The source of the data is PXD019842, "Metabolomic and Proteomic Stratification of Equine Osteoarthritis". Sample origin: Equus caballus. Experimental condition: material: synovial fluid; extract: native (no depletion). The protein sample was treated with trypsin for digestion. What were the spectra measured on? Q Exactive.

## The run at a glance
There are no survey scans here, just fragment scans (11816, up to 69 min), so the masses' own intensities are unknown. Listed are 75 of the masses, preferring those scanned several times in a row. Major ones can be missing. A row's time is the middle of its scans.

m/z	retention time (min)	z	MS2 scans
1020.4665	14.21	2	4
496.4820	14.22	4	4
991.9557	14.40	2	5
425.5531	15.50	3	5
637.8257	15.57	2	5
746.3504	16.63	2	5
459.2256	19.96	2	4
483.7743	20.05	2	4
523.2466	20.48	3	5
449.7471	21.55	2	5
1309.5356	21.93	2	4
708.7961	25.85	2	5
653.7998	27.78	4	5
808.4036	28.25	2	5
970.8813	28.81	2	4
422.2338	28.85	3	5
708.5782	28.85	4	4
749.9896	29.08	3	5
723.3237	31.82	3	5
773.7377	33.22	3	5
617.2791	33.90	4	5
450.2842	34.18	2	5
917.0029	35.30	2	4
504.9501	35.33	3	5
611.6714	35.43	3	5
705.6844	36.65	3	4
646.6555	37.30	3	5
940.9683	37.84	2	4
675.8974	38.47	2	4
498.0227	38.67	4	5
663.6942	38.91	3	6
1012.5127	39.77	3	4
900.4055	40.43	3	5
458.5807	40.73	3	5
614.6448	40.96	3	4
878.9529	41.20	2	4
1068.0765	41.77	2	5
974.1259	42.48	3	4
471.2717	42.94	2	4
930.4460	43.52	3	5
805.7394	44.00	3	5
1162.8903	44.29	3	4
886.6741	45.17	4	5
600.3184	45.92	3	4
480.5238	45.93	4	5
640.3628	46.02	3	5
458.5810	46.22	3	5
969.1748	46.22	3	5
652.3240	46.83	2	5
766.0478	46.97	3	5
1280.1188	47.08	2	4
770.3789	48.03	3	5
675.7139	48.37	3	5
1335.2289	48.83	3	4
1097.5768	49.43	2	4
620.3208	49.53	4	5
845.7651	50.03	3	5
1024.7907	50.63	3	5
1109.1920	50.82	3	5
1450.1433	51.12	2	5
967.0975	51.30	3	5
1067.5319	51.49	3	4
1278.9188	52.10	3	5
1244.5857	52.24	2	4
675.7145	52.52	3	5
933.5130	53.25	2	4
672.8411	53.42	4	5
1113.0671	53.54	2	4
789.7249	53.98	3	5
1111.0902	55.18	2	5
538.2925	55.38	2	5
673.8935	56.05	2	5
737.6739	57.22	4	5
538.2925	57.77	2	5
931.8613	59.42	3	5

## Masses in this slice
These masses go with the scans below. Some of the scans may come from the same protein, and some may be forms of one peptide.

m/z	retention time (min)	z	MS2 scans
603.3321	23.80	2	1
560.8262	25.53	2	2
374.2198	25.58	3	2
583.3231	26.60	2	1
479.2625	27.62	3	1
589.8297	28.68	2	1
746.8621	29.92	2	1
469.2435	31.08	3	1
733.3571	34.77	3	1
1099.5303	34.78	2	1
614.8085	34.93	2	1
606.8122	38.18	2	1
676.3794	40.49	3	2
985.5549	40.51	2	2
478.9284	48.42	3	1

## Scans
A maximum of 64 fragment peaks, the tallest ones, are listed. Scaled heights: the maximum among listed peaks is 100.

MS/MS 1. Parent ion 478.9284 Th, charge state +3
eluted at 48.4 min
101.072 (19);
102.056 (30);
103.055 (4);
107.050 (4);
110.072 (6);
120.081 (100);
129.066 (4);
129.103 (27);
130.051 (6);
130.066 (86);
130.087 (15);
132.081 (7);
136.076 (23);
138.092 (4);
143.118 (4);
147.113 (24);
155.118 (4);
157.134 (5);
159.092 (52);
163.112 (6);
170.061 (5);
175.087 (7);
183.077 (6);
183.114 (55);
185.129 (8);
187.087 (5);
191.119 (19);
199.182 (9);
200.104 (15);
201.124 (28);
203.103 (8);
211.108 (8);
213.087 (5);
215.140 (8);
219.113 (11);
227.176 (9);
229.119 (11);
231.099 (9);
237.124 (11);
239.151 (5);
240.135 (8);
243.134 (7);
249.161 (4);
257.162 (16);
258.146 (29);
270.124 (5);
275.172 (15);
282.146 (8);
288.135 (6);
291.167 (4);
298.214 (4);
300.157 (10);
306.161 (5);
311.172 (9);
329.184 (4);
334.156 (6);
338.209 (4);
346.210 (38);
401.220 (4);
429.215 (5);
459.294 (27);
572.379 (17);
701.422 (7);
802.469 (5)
Best match: EVAFWTELLAQK
Confidence in the match: 0.99
Source protein: Carboxylic ester hydrolase (LOC100050685, A0A9L0SFT5)
Ion assignments:
m/z 101.072: imm(Q)
m/z 102.056: a1
m/z 120.081: imm(F)
m/z 129.103: y1-H2O
m/z 130.087: y1-NH3
m/z 138.092: y2++
m/z 147.113: y1
m/z 157.134: internal LA-CO
m/z 159.092: imm(W)
m/z 185.129: internal LA
m/z 191.119: internal AF-CO
m/z 199.182: internal LL-CO
m/z 200.104: internal AQ
m/z 201.124: a2
m/z 203.103: internal TE-CO
m/z 211.108: b2-H2O
m/z 213.087: internal TE-H2O
m/z 215.140: internal EL-CO
m/z 219.113: internal AF
m/z 227.176: internal LL
m/z 229.119: b2
m/z 231.099: internal TE
m/z 243.134: internal EL
m/z 257.162: y2-H2O
m/z 258.146: y2-NH3
m/z 270.124: internal WT-H2O
m/z 275.172: y2
m/z 282.146: b3-H2O
m/z 288.135: internal WT
m/z 298.214: internal LLA
m/z 300.157: b3
m/z 306.161: internal FW-CO
m/z 329.184: y3-NH3
m/z 334.156: internal FW
m/z 346.210: y3
m/z 429.215: b4-H2O
m/z 459.294: y4
m/z 572.379: y5
m/z 701.422: y6
m/z 802.469: y7

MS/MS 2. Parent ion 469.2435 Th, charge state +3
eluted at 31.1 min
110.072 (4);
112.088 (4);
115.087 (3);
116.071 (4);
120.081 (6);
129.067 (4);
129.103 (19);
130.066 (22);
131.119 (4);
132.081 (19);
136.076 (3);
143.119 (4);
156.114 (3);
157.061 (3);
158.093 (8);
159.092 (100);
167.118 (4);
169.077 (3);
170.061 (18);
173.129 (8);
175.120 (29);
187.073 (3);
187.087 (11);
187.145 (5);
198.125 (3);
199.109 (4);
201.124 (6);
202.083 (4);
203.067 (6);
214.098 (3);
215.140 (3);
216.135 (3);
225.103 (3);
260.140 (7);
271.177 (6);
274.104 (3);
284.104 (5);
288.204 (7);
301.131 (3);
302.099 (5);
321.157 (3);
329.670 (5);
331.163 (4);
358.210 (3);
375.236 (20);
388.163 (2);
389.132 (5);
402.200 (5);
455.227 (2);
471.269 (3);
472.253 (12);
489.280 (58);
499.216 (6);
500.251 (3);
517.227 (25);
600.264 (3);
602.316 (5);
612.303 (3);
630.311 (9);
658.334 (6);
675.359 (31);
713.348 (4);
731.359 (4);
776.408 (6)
Best match: KSDADLTWNSLR
Confidence in the match: 0.99
Source protein: Transferrin (TF, F6PKE1)
Ion assignments:
m/z 112.088: imm(R-NH3)
m/z 158.093: y1-NH3
m/z 159.092: imm(W)
m/z 173.129: internal SL-CO
m/z 175.120: y1
m/z 187.073: internal DA
m/z 187.145: internal LT-CO
m/z 198.125: b2-H2O
m/z 199.109: b2-NH3
m/z 201.124: internal SL
m/z 202.083: internal NS
m/z 203.067: internal SD
m/z 215.140: internal LT
m/z 216.135: b2
m/z 271.177: y2-NH3
m/z 274.104: internal SDA
m/z 288.204: y2
m/z 301.131: internal WN
m/z 302.099: internal DAD
m/z 329.670: y5-NH3++
m/z 331.163: b3
m/z 358.210: y3-NH3
m/z 375.236: y3
m/z 388.163: internal WNS
m/z 389.132: internal SDAD
m/z 402.200: b4
m/z 471.269: y4-H2O
m/z 472.253: y4-NH3
m/z 489.280: y4
m/z 499.216: b5-H2O
m/z 517.227: b5
m/z 602.316: a6
m/z 612.303: b6-H2O
m/z 630.311: b6
m/z 658.334: y5-NH3
m/z 675.359: y5
m/z 713.348: b7-H2O
m/z 731.359: b7
m/z 776.408: y6

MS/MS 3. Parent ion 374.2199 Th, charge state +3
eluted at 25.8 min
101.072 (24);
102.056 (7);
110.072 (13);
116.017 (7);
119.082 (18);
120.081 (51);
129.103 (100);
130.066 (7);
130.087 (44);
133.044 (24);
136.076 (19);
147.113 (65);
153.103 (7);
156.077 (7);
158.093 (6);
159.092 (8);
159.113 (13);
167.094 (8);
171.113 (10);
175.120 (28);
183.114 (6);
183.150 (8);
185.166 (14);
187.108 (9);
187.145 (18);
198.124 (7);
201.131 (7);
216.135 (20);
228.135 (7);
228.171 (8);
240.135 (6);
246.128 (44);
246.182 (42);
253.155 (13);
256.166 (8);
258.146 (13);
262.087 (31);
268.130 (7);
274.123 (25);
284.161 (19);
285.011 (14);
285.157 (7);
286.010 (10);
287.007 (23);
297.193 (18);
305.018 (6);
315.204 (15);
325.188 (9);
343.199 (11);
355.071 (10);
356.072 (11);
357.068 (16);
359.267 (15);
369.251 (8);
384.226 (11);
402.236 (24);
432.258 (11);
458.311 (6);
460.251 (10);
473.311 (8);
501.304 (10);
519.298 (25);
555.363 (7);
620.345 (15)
Best match: SKVSVTC[Carbamidomethyl]LVK
Confidence in the match: 0.99
Source protein: Immunoglobulin heavy constant mu (IGHM, A0A3Q2I9S7)
Ion assignments:
m/z 129.103: y1-H2O
m/z 130.087: y1-NH3
m/z 133.044: imm(C(cam))
m/z 147.113: y1
m/z 198.124: b2-H2O
m/z 216.135: b2
m/z 228.171: y2-H2O
m/z 246.182: y2
m/z 297.193: b3-H2O
m/z 315.204: b3
m/z 359.267: y3
m/z 384.226: b4-H2O
m/z 402.236: b4
m/z 473.311: a5
m/z 501.304: b5
m/z 519.298: y4
m/z 620.345: y5

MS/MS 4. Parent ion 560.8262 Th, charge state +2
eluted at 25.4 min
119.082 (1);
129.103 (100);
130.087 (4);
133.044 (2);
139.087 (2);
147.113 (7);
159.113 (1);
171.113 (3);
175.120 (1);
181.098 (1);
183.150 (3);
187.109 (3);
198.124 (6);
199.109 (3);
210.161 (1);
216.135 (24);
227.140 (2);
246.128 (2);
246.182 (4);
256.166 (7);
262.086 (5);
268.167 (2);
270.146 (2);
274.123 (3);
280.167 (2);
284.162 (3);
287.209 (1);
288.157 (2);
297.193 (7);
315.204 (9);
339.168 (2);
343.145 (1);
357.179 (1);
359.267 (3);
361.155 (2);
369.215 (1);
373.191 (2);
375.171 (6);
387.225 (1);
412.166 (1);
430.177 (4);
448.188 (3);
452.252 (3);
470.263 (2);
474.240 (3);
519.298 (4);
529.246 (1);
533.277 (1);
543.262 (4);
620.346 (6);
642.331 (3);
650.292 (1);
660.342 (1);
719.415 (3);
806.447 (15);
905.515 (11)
The same neutral mass as scan 3, in a different charge state and at about the same time. Recurring here: that scan's b2, b3, y1, y2, y3, y4 and y5.
Best match: SKVSVTC[Carbamidomethyl]LVK
Confidence in the match: 0.99
Source protein: Immunoglobulin heavy constant mu (IGHM, A0A3Q2I9S7)
Ion assignments:
m/z 129.103: y1-H2O
m/z 130.087: y1-NH3
m/z 133.044: imm(C(cam))
m/z 147.113: y1
m/z 198.124: b2-H2O
m/z 199.109: b2-NH3
m/z 216.135: b2
m/z 246.182: y2
m/z 270.146: internal SVT-H2O
m/z 287.209: a3
m/z 288.157: internal SVT
m/z 297.193: b3-H2O
m/z 315.204: b3
m/z 343.145: internal VTC[Carbamidomethyl]-H2O
m/z 359.267: y3
m/z 361.155: internal VTC[Carbamidomethyl]
m/z 373.191: internal C[Carbamidomethyl]LV
m/z 375.171: internal TC[Carbamidomethyl]L
m/z 387.225: internal VSVT
m/z 448.188: internal SVTC[Carbamidomethyl]
m/z 474.240: internal VTC[Carbamidomethyl]L
m/z 519.298: y4
m/z 620.346: y5
m/z 719.415: y6
m/z 806.447: y7
m/z 905.515: y8

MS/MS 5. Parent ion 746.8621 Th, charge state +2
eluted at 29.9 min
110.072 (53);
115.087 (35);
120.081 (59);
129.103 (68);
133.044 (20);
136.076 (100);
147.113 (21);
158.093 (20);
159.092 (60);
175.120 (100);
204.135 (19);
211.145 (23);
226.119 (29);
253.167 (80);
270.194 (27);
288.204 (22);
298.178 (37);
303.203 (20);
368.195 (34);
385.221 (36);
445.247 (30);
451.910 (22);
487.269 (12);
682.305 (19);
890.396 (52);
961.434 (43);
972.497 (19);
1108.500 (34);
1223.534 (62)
Best match: LRDFAGSPQC[Carbamidomethyl]WR
Confidence in the match: 0.99
Source protein: Cytokine like 1 (CYTL1, F6WCB7)
Ion assignments:
m/z 120.081: imm(F)
m/z 133.044: imm(C(cam))
m/z 158.093: y1-NH3
m/z 159.092: imm(W)
m/z 175.120: y1
m/z 226.119: internal PQ
m/z 253.167: b2-NH3
m/z 270.194: b2
m/z 368.195: b3-NH3
m/z 385.221: b3
m/z 890.396: y7
m/z 961.434: y8
m/z 972.497: b9
m/z 1108.500: y9
m/z 1223.534: y10

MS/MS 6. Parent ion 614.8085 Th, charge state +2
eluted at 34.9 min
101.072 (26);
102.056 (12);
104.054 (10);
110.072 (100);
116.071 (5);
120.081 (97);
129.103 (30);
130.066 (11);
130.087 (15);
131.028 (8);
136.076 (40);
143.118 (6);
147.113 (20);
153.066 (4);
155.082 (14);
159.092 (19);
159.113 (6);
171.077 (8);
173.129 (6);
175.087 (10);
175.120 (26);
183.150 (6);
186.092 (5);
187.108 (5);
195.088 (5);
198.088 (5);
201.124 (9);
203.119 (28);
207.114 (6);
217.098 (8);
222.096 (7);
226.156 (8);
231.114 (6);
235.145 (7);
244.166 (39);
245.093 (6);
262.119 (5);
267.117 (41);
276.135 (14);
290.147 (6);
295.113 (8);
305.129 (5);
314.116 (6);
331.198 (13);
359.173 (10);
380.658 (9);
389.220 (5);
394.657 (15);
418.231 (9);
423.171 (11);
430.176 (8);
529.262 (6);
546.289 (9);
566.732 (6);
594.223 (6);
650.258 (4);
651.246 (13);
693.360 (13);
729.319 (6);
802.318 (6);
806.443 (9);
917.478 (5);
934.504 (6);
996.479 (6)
Best match: M[Oxidation]FQLFQSSPK
Confidence in the match: 0.99
Source protein: Transferrin (TF, F6PKE1)
Ion assignments:
m/z 101.072: imm(Q)
m/z 104.054: imm(M)
m/z 120.081: imm(F)
m/z 129.103: y1-H2O
m/z 130.087: y1-NH3
m/z 147.113: y1
m/z 226.156: y2-H2O
m/z 231.114: b2-CH4SO
m/z 244.166: y2
m/z 267.117: a2
m/z 295.113: b2
m/z 331.198: y3
m/z 359.173: b3-CH4SO
m/z 389.220: internal FQL
m/z 418.231: y4
m/z 423.171: b3
m/z 529.262: y5-NH3
m/z 546.289: y5
m/z 693.360: y6
m/z 806.443: y7
m/z 917.478: y8-NH3
m/z 934.504: y8

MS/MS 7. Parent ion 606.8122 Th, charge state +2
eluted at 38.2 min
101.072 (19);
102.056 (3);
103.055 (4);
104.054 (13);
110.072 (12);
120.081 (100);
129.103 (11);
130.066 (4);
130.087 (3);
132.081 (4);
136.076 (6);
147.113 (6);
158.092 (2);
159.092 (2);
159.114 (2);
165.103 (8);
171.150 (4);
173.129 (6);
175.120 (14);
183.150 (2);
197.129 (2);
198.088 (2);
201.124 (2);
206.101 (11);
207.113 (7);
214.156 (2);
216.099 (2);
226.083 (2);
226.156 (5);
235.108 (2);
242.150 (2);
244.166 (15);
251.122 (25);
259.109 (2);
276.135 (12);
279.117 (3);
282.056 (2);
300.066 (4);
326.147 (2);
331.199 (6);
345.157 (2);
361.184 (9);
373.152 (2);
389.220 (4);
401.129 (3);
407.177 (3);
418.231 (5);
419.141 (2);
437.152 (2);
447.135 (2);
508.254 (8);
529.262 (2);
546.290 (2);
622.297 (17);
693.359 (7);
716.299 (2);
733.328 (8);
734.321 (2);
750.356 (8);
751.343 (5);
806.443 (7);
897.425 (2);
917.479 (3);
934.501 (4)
Relative to scan 6, this peptide measures about 15.99 Da lighter. The peaks in common include that scan's y1, y2, y3, y4, y5, y6, y7 and y8. Moved by the same mass: scan 6's b2 to 279.117, b3 to 407.177.
Best match: MFQLFQSSPK
Confidence in the match: 0.99
Source protein: Transferrin (TF, F6PKE1)
Ion assignments:
m/z 101.072: imm(Q)
m/z 104.054: imm(M)
m/z 120.081: imm(F)
m/z 129.103: y1-H2O
m/z 130.087: y1-NH3
m/z 147.113: y1
m/z 198.088: internal QS-H2O
m/z 214.156: internal QL-CO
m/z 216.099: internal QS
m/z 226.156: y2-H2O
m/z 242.150: internal QL
m/z 244.166: y2
m/z 251.122: a2
m/z 276.135: internal FQ
m/z 279.117: b2
m/z 331.199: y3
m/z 389.220: internal FQL
m/z 407.177: b3
m/z 418.231: y4
m/z 529.262: y5-NH3
m/z 546.290: y5
m/z 693.359: y6
m/z 806.443: y7
m/z 917.479: y8-NH3
m/z 934.501: y8

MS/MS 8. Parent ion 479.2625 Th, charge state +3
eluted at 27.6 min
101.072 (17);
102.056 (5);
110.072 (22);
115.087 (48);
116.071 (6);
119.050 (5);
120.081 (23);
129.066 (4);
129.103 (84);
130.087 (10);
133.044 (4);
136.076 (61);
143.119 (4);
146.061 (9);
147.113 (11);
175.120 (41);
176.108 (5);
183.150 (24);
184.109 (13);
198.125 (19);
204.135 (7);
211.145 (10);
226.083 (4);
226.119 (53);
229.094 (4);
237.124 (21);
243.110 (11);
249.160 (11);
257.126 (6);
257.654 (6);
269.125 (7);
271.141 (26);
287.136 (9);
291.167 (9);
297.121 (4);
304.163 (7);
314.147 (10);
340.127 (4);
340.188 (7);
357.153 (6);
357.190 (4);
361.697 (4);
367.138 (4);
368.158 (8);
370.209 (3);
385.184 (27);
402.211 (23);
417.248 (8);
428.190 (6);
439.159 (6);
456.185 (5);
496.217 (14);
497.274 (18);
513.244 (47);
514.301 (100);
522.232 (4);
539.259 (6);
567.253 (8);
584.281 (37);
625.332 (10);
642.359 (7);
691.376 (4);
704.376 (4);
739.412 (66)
Best match: [Carbamidomethyl]-VNNQALPQPIER
Confidence in the match: 0.75
Source protein: Immunoglobulin heavy constant mu (IGHM, A0A3Q2I9S7), if the peptide is right
Ion assignments:
m/z 101.072: imm(Q)
m/z 102.056: imm(E)
m/z 129.103: a1
m/z 175.120: y1
m/z 183.150: internal LP-CO
m/z 198.125: internal PQ-CO
m/z 211.145: internal LP
m/z 226.119: internal PQ
m/z 229.094: internal NN
m/z 243.110: internal NQ
m/z 257.654: y4++
m/z 271.141: b2
m/z 287.136: y2-NH3
m/z 304.163: y2
m/z 314.147: internal NQA
m/z 340.188: internal PIE
m/z 357.153: internal NNQ
m/z 357.190: a3
m/z 361.697: y6-NH3++
m/z 368.158: b3-NH3
m/z 370.209: y6++
m/z 385.184: b3
m/z 417.248: y3
m/z 428.190: internal NNQA
m/z 496.217: b4-NH3
m/z 497.274: y4-NH3
m/z 513.244: b4
m/z 514.301: y4
m/z 567.253: b5-NH3
m/z 584.281: b5
m/z 625.332: y5-NH3
m/z 642.359: y5
m/z 739.412: y6

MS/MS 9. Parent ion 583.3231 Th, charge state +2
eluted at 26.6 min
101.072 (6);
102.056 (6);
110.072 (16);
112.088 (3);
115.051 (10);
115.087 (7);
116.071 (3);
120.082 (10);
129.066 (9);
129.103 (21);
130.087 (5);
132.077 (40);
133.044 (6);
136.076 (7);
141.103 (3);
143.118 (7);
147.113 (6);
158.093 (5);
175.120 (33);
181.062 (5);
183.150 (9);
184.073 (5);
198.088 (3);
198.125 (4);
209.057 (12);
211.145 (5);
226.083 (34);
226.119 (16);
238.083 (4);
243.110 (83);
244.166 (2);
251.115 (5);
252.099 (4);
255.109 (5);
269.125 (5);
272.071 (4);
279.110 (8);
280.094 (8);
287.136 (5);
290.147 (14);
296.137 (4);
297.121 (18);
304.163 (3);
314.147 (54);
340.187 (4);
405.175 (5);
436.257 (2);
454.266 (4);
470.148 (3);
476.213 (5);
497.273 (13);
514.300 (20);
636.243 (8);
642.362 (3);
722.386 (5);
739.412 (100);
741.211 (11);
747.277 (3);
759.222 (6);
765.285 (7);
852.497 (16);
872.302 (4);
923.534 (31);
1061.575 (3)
Best match: NQALPQPIER
Confidence in the match: 0.99
Source protein: Immunoglobulin heavy constant mu (IGHM, A0A3Q2I9S7)
Ion assignments:
m/z 101.072: imm(Q)
m/z 102.056: imm(E)
m/z 112.088: imm(R-NH3)
m/z 158.093: y1-NH3
m/z 175.120: y1
m/z 183.150: internal LP-CO
m/z 198.125: internal PQ-CO
m/z 211.145: internal LP
m/z 226.083: b2-NH3
m/z 226.119: internal PQ
m/z 243.110: b2
m/z 287.136: y2-NH3
m/z 296.137: b3-H2O
m/z 297.121: b3-NH3
m/z 304.163: y2
m/z 314.147: b3
m/z 340.187: internal PIE
m/z 436.257: internal LPQP
m/z 497.273: y4-NH3
m/z 514.300: y4
m/z 642.362: y5
m/z 722.386: y6-NH3
m/z 739.412: y6
m/z 852.497: y7
m/z 923.534: y8

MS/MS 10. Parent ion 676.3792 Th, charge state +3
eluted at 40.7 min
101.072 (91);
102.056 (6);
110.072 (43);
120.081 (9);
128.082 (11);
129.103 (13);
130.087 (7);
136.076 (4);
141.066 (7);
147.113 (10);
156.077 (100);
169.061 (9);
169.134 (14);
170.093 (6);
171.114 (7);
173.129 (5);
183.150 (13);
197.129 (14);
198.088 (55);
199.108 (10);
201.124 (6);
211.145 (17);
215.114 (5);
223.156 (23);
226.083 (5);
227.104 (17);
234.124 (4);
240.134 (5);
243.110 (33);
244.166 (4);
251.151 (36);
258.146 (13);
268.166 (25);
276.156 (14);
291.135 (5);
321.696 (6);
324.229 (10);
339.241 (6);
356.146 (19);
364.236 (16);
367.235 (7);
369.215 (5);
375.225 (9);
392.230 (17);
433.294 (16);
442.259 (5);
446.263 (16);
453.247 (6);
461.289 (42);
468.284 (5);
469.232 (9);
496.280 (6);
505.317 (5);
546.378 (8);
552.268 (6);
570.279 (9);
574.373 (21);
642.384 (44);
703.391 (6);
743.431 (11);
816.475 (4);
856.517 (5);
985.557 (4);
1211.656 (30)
Best match: [Carbamidomethyl]-ANPILHIPEELTPVAVEK
Confidence in the match: 0.70
Source protein: Carboxylic ester hydrolase (LOC100050685, A0A9L0SFT5), if the peptide is right
Ion assignments:
m/z 101.072: a1
m/z 102.056: imm(E)
m/z 110.072: imm(H)
m/z 129.103: y1-H2O
m/z 130.087: y1-NH3
m/z 147.113: y1
m/z 215.114: a2
m/z 226.083: b2-NH3
m/z 243.110: b2
m/z 258.146: y2-H2O
m/z 268.166: internal PVA
m/z 276.156: y2
m/z 321.696: y6++
m/z 324.229: internal PIL
m/z 356.146: internal PEE
m/z 364.236: internal ILH
m/z 367.235: internal PVAV
m/z 369.215: internal TPVA
m/z 375.225: y3
m/z 446.263: y4
m/z 453.247: b4
m/z 461.289: internal PILH
m/z 469.232: internal IPEE
m/z 496.280: internal PVAVE
m/z 570.279: internal PEELT
m/z 574.373: internal PILHI
m/z 642.384: y6
m/z 703.391: b6
m/z 743.431: y7
m/z 816.475: b7
m/z 856.517: y8
m/z 985.557: y9
m/z 1211.656: y11

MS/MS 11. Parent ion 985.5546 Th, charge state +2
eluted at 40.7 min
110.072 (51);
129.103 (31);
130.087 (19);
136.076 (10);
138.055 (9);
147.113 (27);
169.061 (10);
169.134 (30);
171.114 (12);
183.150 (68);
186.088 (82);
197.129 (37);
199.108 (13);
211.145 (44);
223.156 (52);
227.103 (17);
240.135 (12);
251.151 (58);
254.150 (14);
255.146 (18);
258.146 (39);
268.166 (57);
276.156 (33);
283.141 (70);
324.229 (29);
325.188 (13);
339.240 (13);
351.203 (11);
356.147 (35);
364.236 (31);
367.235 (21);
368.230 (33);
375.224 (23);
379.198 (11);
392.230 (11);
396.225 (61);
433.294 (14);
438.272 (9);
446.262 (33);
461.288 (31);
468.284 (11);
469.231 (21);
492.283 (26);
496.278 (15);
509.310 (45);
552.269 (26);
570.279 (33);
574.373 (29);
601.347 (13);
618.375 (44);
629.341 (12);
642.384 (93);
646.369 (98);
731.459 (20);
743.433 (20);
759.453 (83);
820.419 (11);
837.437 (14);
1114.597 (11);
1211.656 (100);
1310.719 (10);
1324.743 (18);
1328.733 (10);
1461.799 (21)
Best match: ANPILHIPEELTPVAVEK
Confidence in the match: 0.99
Source protein: Carboxylic ester hydrolase (LOC100050685, A0A9L0SFT5)
Ion assignments:
m/z 110.072: imm(H)
m/z 129.103: y1-H2O
m/z 130.087: y1-NH3
m/z 147.113: y1
m/z 169.061: b2-NH3
m/z 169.134: internal PV-CO
m/z 171.114: internal VA
m/z 183.150: internal PI-CO
m/z 186.088: b2
m/z 197.129: internal PV
m/z 199.108: internal TP
m/z 211.145: internal PI
m/z 223.156: internal LH-CO
m/z 227.103: internal PE
m/z 251.151: internal LH
m/z 255.146: a3
m/z 258.146: y2-H2O
m/z 268.166: internal PVA
m/z 276.156: y2
m/z 283.141: b3
m/z 324.229: internal PIL
m/z 325.188: internal NPI
m/z 356.147: internal PEE
m/z 364.236: internal ILH
m/z 367.235: internal PVAV
m/z 368.230: a4
m/z 375.224: y3
m/z 379.198: b4-NH3
m/z 396.225: b4
m/z 438.272: internal NPIL
m/z 446.262: y4
m/z 461.288: internal PILH
m/z 469.231: internal IPEE
m/z 492.283: b5-NH3
m/z 496.278: internal PVAVE
m/z 509.310: b5
m/z 570.279: internal PEELT
m/z 574.373: internal PILHI
m/z 618.375: a6
m/z 629.341: b6-NH3
m/z 642.384: y6
m/z 646.369: b6
m/z 731.459: a7
m/z 743.433: y7
m/z 759.453: b7
m/z 1114.597: b10
m/z 1211.656: y11
m/z 1310.719: b12-H2O
m/z 1324.743: y12
m/z 1328.733: b12
m/z 1461.799: y13

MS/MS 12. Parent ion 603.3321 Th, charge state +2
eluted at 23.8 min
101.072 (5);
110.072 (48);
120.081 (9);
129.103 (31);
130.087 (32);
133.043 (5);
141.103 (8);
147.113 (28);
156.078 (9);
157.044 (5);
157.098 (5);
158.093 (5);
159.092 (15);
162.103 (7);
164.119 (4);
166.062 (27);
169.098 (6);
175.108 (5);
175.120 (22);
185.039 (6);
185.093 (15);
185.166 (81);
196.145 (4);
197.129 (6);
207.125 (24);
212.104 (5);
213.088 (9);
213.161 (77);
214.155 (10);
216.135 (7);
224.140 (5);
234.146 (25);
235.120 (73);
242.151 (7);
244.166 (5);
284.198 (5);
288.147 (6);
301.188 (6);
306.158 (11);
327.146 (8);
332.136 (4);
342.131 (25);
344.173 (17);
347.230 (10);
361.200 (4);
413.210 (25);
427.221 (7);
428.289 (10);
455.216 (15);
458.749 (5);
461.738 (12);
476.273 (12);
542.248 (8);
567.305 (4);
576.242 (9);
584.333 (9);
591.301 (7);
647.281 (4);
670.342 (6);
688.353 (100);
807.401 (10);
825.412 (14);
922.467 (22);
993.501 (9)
Best match: VLAPHPDELSK
Confidence in the match: 0.99
Source protein: Immunoglobulin heavy constant mu (IGHM, A0A3Q2I9S7)
Ion assignments:
m/z 110.072: imm(H)
m/z 129.103: y1-H2O
m/z 130.087: y1-NH3
m/z 141.103: internal AP-CO
m/z 147.113: y1
m/z 169.098: internal AP
m/z 185.093: internal PD-CO
m/z 185.166: a2
m/z 207.125: internal PH-CO
m/z 213.088: internal PD
m/z 213.161: b2
m/z 216.135: y2-H2O
m/z 234.146: y2
m/z 235.120: internal PH
m/z 284.198: b3
m/z 306.158: internal APH
m/z 342.131: internal PDE
m/z 347.230: y3
m/z 413.210: y7++
m/z 455.216: internal PDEL
m/z 461.738: y8++
m/z 476.273: y4
m/z 542.248: internal PDELS
m/z 576.242: internal PHPDE
m/z 591.301: y5
m/z 670.342: y6-H2O
m/z 688.353: y6
m/z 807.401: y7-H2O
m/z 825.412: y7
m/z 922.467: y8
m/z 993.501: y9

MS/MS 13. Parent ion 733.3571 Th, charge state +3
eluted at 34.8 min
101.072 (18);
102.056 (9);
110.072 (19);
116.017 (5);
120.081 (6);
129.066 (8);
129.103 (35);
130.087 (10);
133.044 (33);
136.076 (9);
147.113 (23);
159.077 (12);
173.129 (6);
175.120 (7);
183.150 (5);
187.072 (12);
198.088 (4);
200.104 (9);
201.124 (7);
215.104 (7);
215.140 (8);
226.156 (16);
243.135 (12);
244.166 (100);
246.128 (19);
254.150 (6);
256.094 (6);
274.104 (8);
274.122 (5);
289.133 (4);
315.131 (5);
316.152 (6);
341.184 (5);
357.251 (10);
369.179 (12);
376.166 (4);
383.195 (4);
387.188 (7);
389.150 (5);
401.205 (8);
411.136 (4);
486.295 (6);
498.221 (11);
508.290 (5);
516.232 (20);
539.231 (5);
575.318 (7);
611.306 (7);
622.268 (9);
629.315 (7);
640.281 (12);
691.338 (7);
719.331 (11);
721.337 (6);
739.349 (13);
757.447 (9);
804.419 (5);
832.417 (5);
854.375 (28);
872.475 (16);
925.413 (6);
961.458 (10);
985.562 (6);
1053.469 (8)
Best match: KC[Carbamidomethyl]SYTVDAQC[Carbamidomethyl]IDGTIEIPK
Confidence in the match: 0.99
Source protein: Beta-2-glycoprotein 1 (APOH, F6Z041)
Ion assignments:
m/z 101.072: imm(Q)
m/z 102.056: imm(E)
m/z 129.103: y1-H2O
m/z 130.087: y1-NH3
m/z 133.044: imm(C(cam))
m/z 136.076: imm(Y)
m/z 147.113: y1
m/z 226.156: y2-H2O
m/z 244.166: y2
m/z 256.094: internal DGT-H2O
m/z 274.104: internal DGT
m/z 289.133: b2
m/z 315.131: internal DAQ
m/z 316.152: internal TVD
m/z 357.251: y3
m/z 376.166: b3
m/z 387.188: internal TVDA
m/z 389.150: internal C[Carbamidomethyl]ID
m/z 401.205: internal GTIE
m/z 411.136: internal C[Carbamidomethyl]SY
m/z 486.295: y4
m/z 539.231: b4
m/z 622.268: b5-H2O
m/z 640.281: b5
m/z 721.337: b6-H2O
m/z 739.349: b6
m/z 757.447: y7
m/z 854.375: b7
m/z 872.475: y8
m/z 925.413: b8
m/z 985.562: y9
m/z 1053.469: b9

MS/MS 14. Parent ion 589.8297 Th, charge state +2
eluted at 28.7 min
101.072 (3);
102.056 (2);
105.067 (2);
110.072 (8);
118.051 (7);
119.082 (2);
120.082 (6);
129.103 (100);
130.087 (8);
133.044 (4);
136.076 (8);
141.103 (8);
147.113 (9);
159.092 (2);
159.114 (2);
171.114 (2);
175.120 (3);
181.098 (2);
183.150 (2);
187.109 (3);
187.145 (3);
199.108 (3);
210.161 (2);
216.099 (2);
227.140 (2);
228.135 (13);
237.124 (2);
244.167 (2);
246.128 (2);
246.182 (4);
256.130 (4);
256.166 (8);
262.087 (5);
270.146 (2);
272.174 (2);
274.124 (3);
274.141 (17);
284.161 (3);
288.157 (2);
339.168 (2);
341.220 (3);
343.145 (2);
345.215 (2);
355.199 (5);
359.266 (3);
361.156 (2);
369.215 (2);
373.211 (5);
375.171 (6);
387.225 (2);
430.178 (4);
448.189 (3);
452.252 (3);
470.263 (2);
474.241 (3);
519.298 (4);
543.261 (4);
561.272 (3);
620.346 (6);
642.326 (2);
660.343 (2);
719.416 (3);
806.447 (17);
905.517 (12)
Compared with scan 3, the neutral mass is about 58.01 Da heavier. Recurring here: scan 3's y1, y2, y3, y4 and y5. Moved by the same mass: that scan's b2 to 274.141, b3 to 373.211.
Best match: SK[Carboxymethyl]VSVTC[Carbamidomethyl]LVK
Confidence in the match: 0.70
Source protein: Immunoglobulin heavy constant mu (IGHM, A0A3Q2I9S7), if the peptide is right
Ion assignments:
m/z 129.103: y1-H2O
m/z 130.087: y1-NH3
m/z 133.044: imm(C(cam))
m/z 147.113: y1
m/z 246.182: y2
m/z 256.130: b2-H2O
m/z 270.146: internal SVT-H2O
m/z 274.141: b2
m/z 288.157: internal SVT
m/z 343.145: internal VTC[Carbamidomethyl]-H2O
m/z 345.215: a3
m/z 355.199: b3-H2O
m/z 359.266: y3
m/z 361.156: internal VTC[Carbamidomethyl]
m/z 373.211: b3
m/z 375.171: internal TC[Carbamidomethyl]L
m/z 387.225: internal VSVT
m/z 448.189: internal SVTC[Carbamidomethyl]
m/z 474.241: internal VTC[Carbamidomethyl]L
m/z 519.298: y4
m/z 620.346: y5
m/z 719.416: y6
m/z 806.447: y7
m/z 905.517: y8

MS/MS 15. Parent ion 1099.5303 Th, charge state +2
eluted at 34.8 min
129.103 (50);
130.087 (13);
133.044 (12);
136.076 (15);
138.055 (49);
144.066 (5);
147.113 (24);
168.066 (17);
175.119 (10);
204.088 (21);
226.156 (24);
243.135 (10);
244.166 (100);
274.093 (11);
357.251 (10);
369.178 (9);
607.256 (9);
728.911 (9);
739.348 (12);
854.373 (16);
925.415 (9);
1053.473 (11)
The same neutral mass as scan 13, at another charge and at about the same time. Shared peaks include scan 13's b6, b7, b8, b9, y1, y2 and y3.
Best match: KC[Carbamidomethyl]SYTVDAQC[Carbamidomethyl]IDGTIEIPK
Confidence in the match: 0.90
Source protein: Beta-2-glycoprotein 1 (APOH, F6Z041)
Ion assignments:
m/z 129.103: y1-H2O
m/z 130.087: y1-NH3
m/z 133.044: imm(C(cam))
m/z 136.076: imm(Y)
m/z 147.113: y1
m/z 226.156: y2-H2O
m/z 243.135: internal IE
m/z 244.166: y2
m/z 357.251: y3
m/z 607.256: b10++
m/z 739.348: b6
m/z 854.373: b7
m/z 925.415: b8
m/z 1053.473: b9

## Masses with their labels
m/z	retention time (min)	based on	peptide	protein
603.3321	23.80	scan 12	VLAPHPDELSK	IGHM
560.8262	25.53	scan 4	SKVSVTC[Carbamidomethyl]LVK	IGHM
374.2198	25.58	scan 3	SKVSVTC[Carbamidomethyl]LVK	IGHM
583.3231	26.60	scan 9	NQALPQPIER	IGHM
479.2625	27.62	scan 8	[Carbamidomethyl]-VNNQALPQPIER (uncertain)	IGHM, if the peptide is right
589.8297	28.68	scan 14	SK[Carboxymethyl]VSVTC[Carbamidomethyl]LVK (uncertain)	IGHM, if the peptide is right
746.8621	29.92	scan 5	LRDFAGSPQC[Carbamidomethyl]WR	CYTL1
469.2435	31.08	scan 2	KSDADLTWNSLR	Transferrin (F6PKE1)
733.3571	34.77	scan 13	KC[Carbamidomethyl]SYTVDAQC[Carbamidomethyl]IDGTIEIPK	APOH
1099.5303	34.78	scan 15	KC[Carbamidomethyl]SYTVDAQC[Carbamidomethyl]IDGTIEIPK	APOH
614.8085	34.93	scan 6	M[Oxidation]FQLFQSSPK	Transferrin (F6PKE1)
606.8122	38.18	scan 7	MFQLFQSSPK	Transferrin (F6PKE1)
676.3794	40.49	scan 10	[Carbamidomethyl]-ANPILHIPEELTPVAVEK (uncertain)	Carboxylic ester hydrolase (A0A9L0SFT5), if the peptide is right
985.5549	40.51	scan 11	ANPILHIPEELTPVAVEK	Carboxylic ester hydrolase (A0A9L0SFT5)
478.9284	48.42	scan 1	EVAFWTELLAQK	Carboxylic ester hydrolase (A0A9L0SFT5)

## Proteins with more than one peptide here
- Scans 1 and 11: 2 peptides of Carboxylic ester hydrolase (LOC100050685, A0A9L0SFT5). These scans cover residues 371-388 and 529-540 of its 550 residues. Scan 10 may belong here too.
- Scans 2, 6 and 7: 2 peptides of Transferrin (TF, F6PKE1). These scans cover residues 410-421 and 595-604 of its 656 residues.
- Scans 3, 4, 9 and 12: 3 peptides of Immunoglobulin heavy constant mu (IGHM, A0A3Q2I9S7). These scans cover residues 241-250 and 266-286 of its 453 residues. Scans 8 and 14 may belong here too.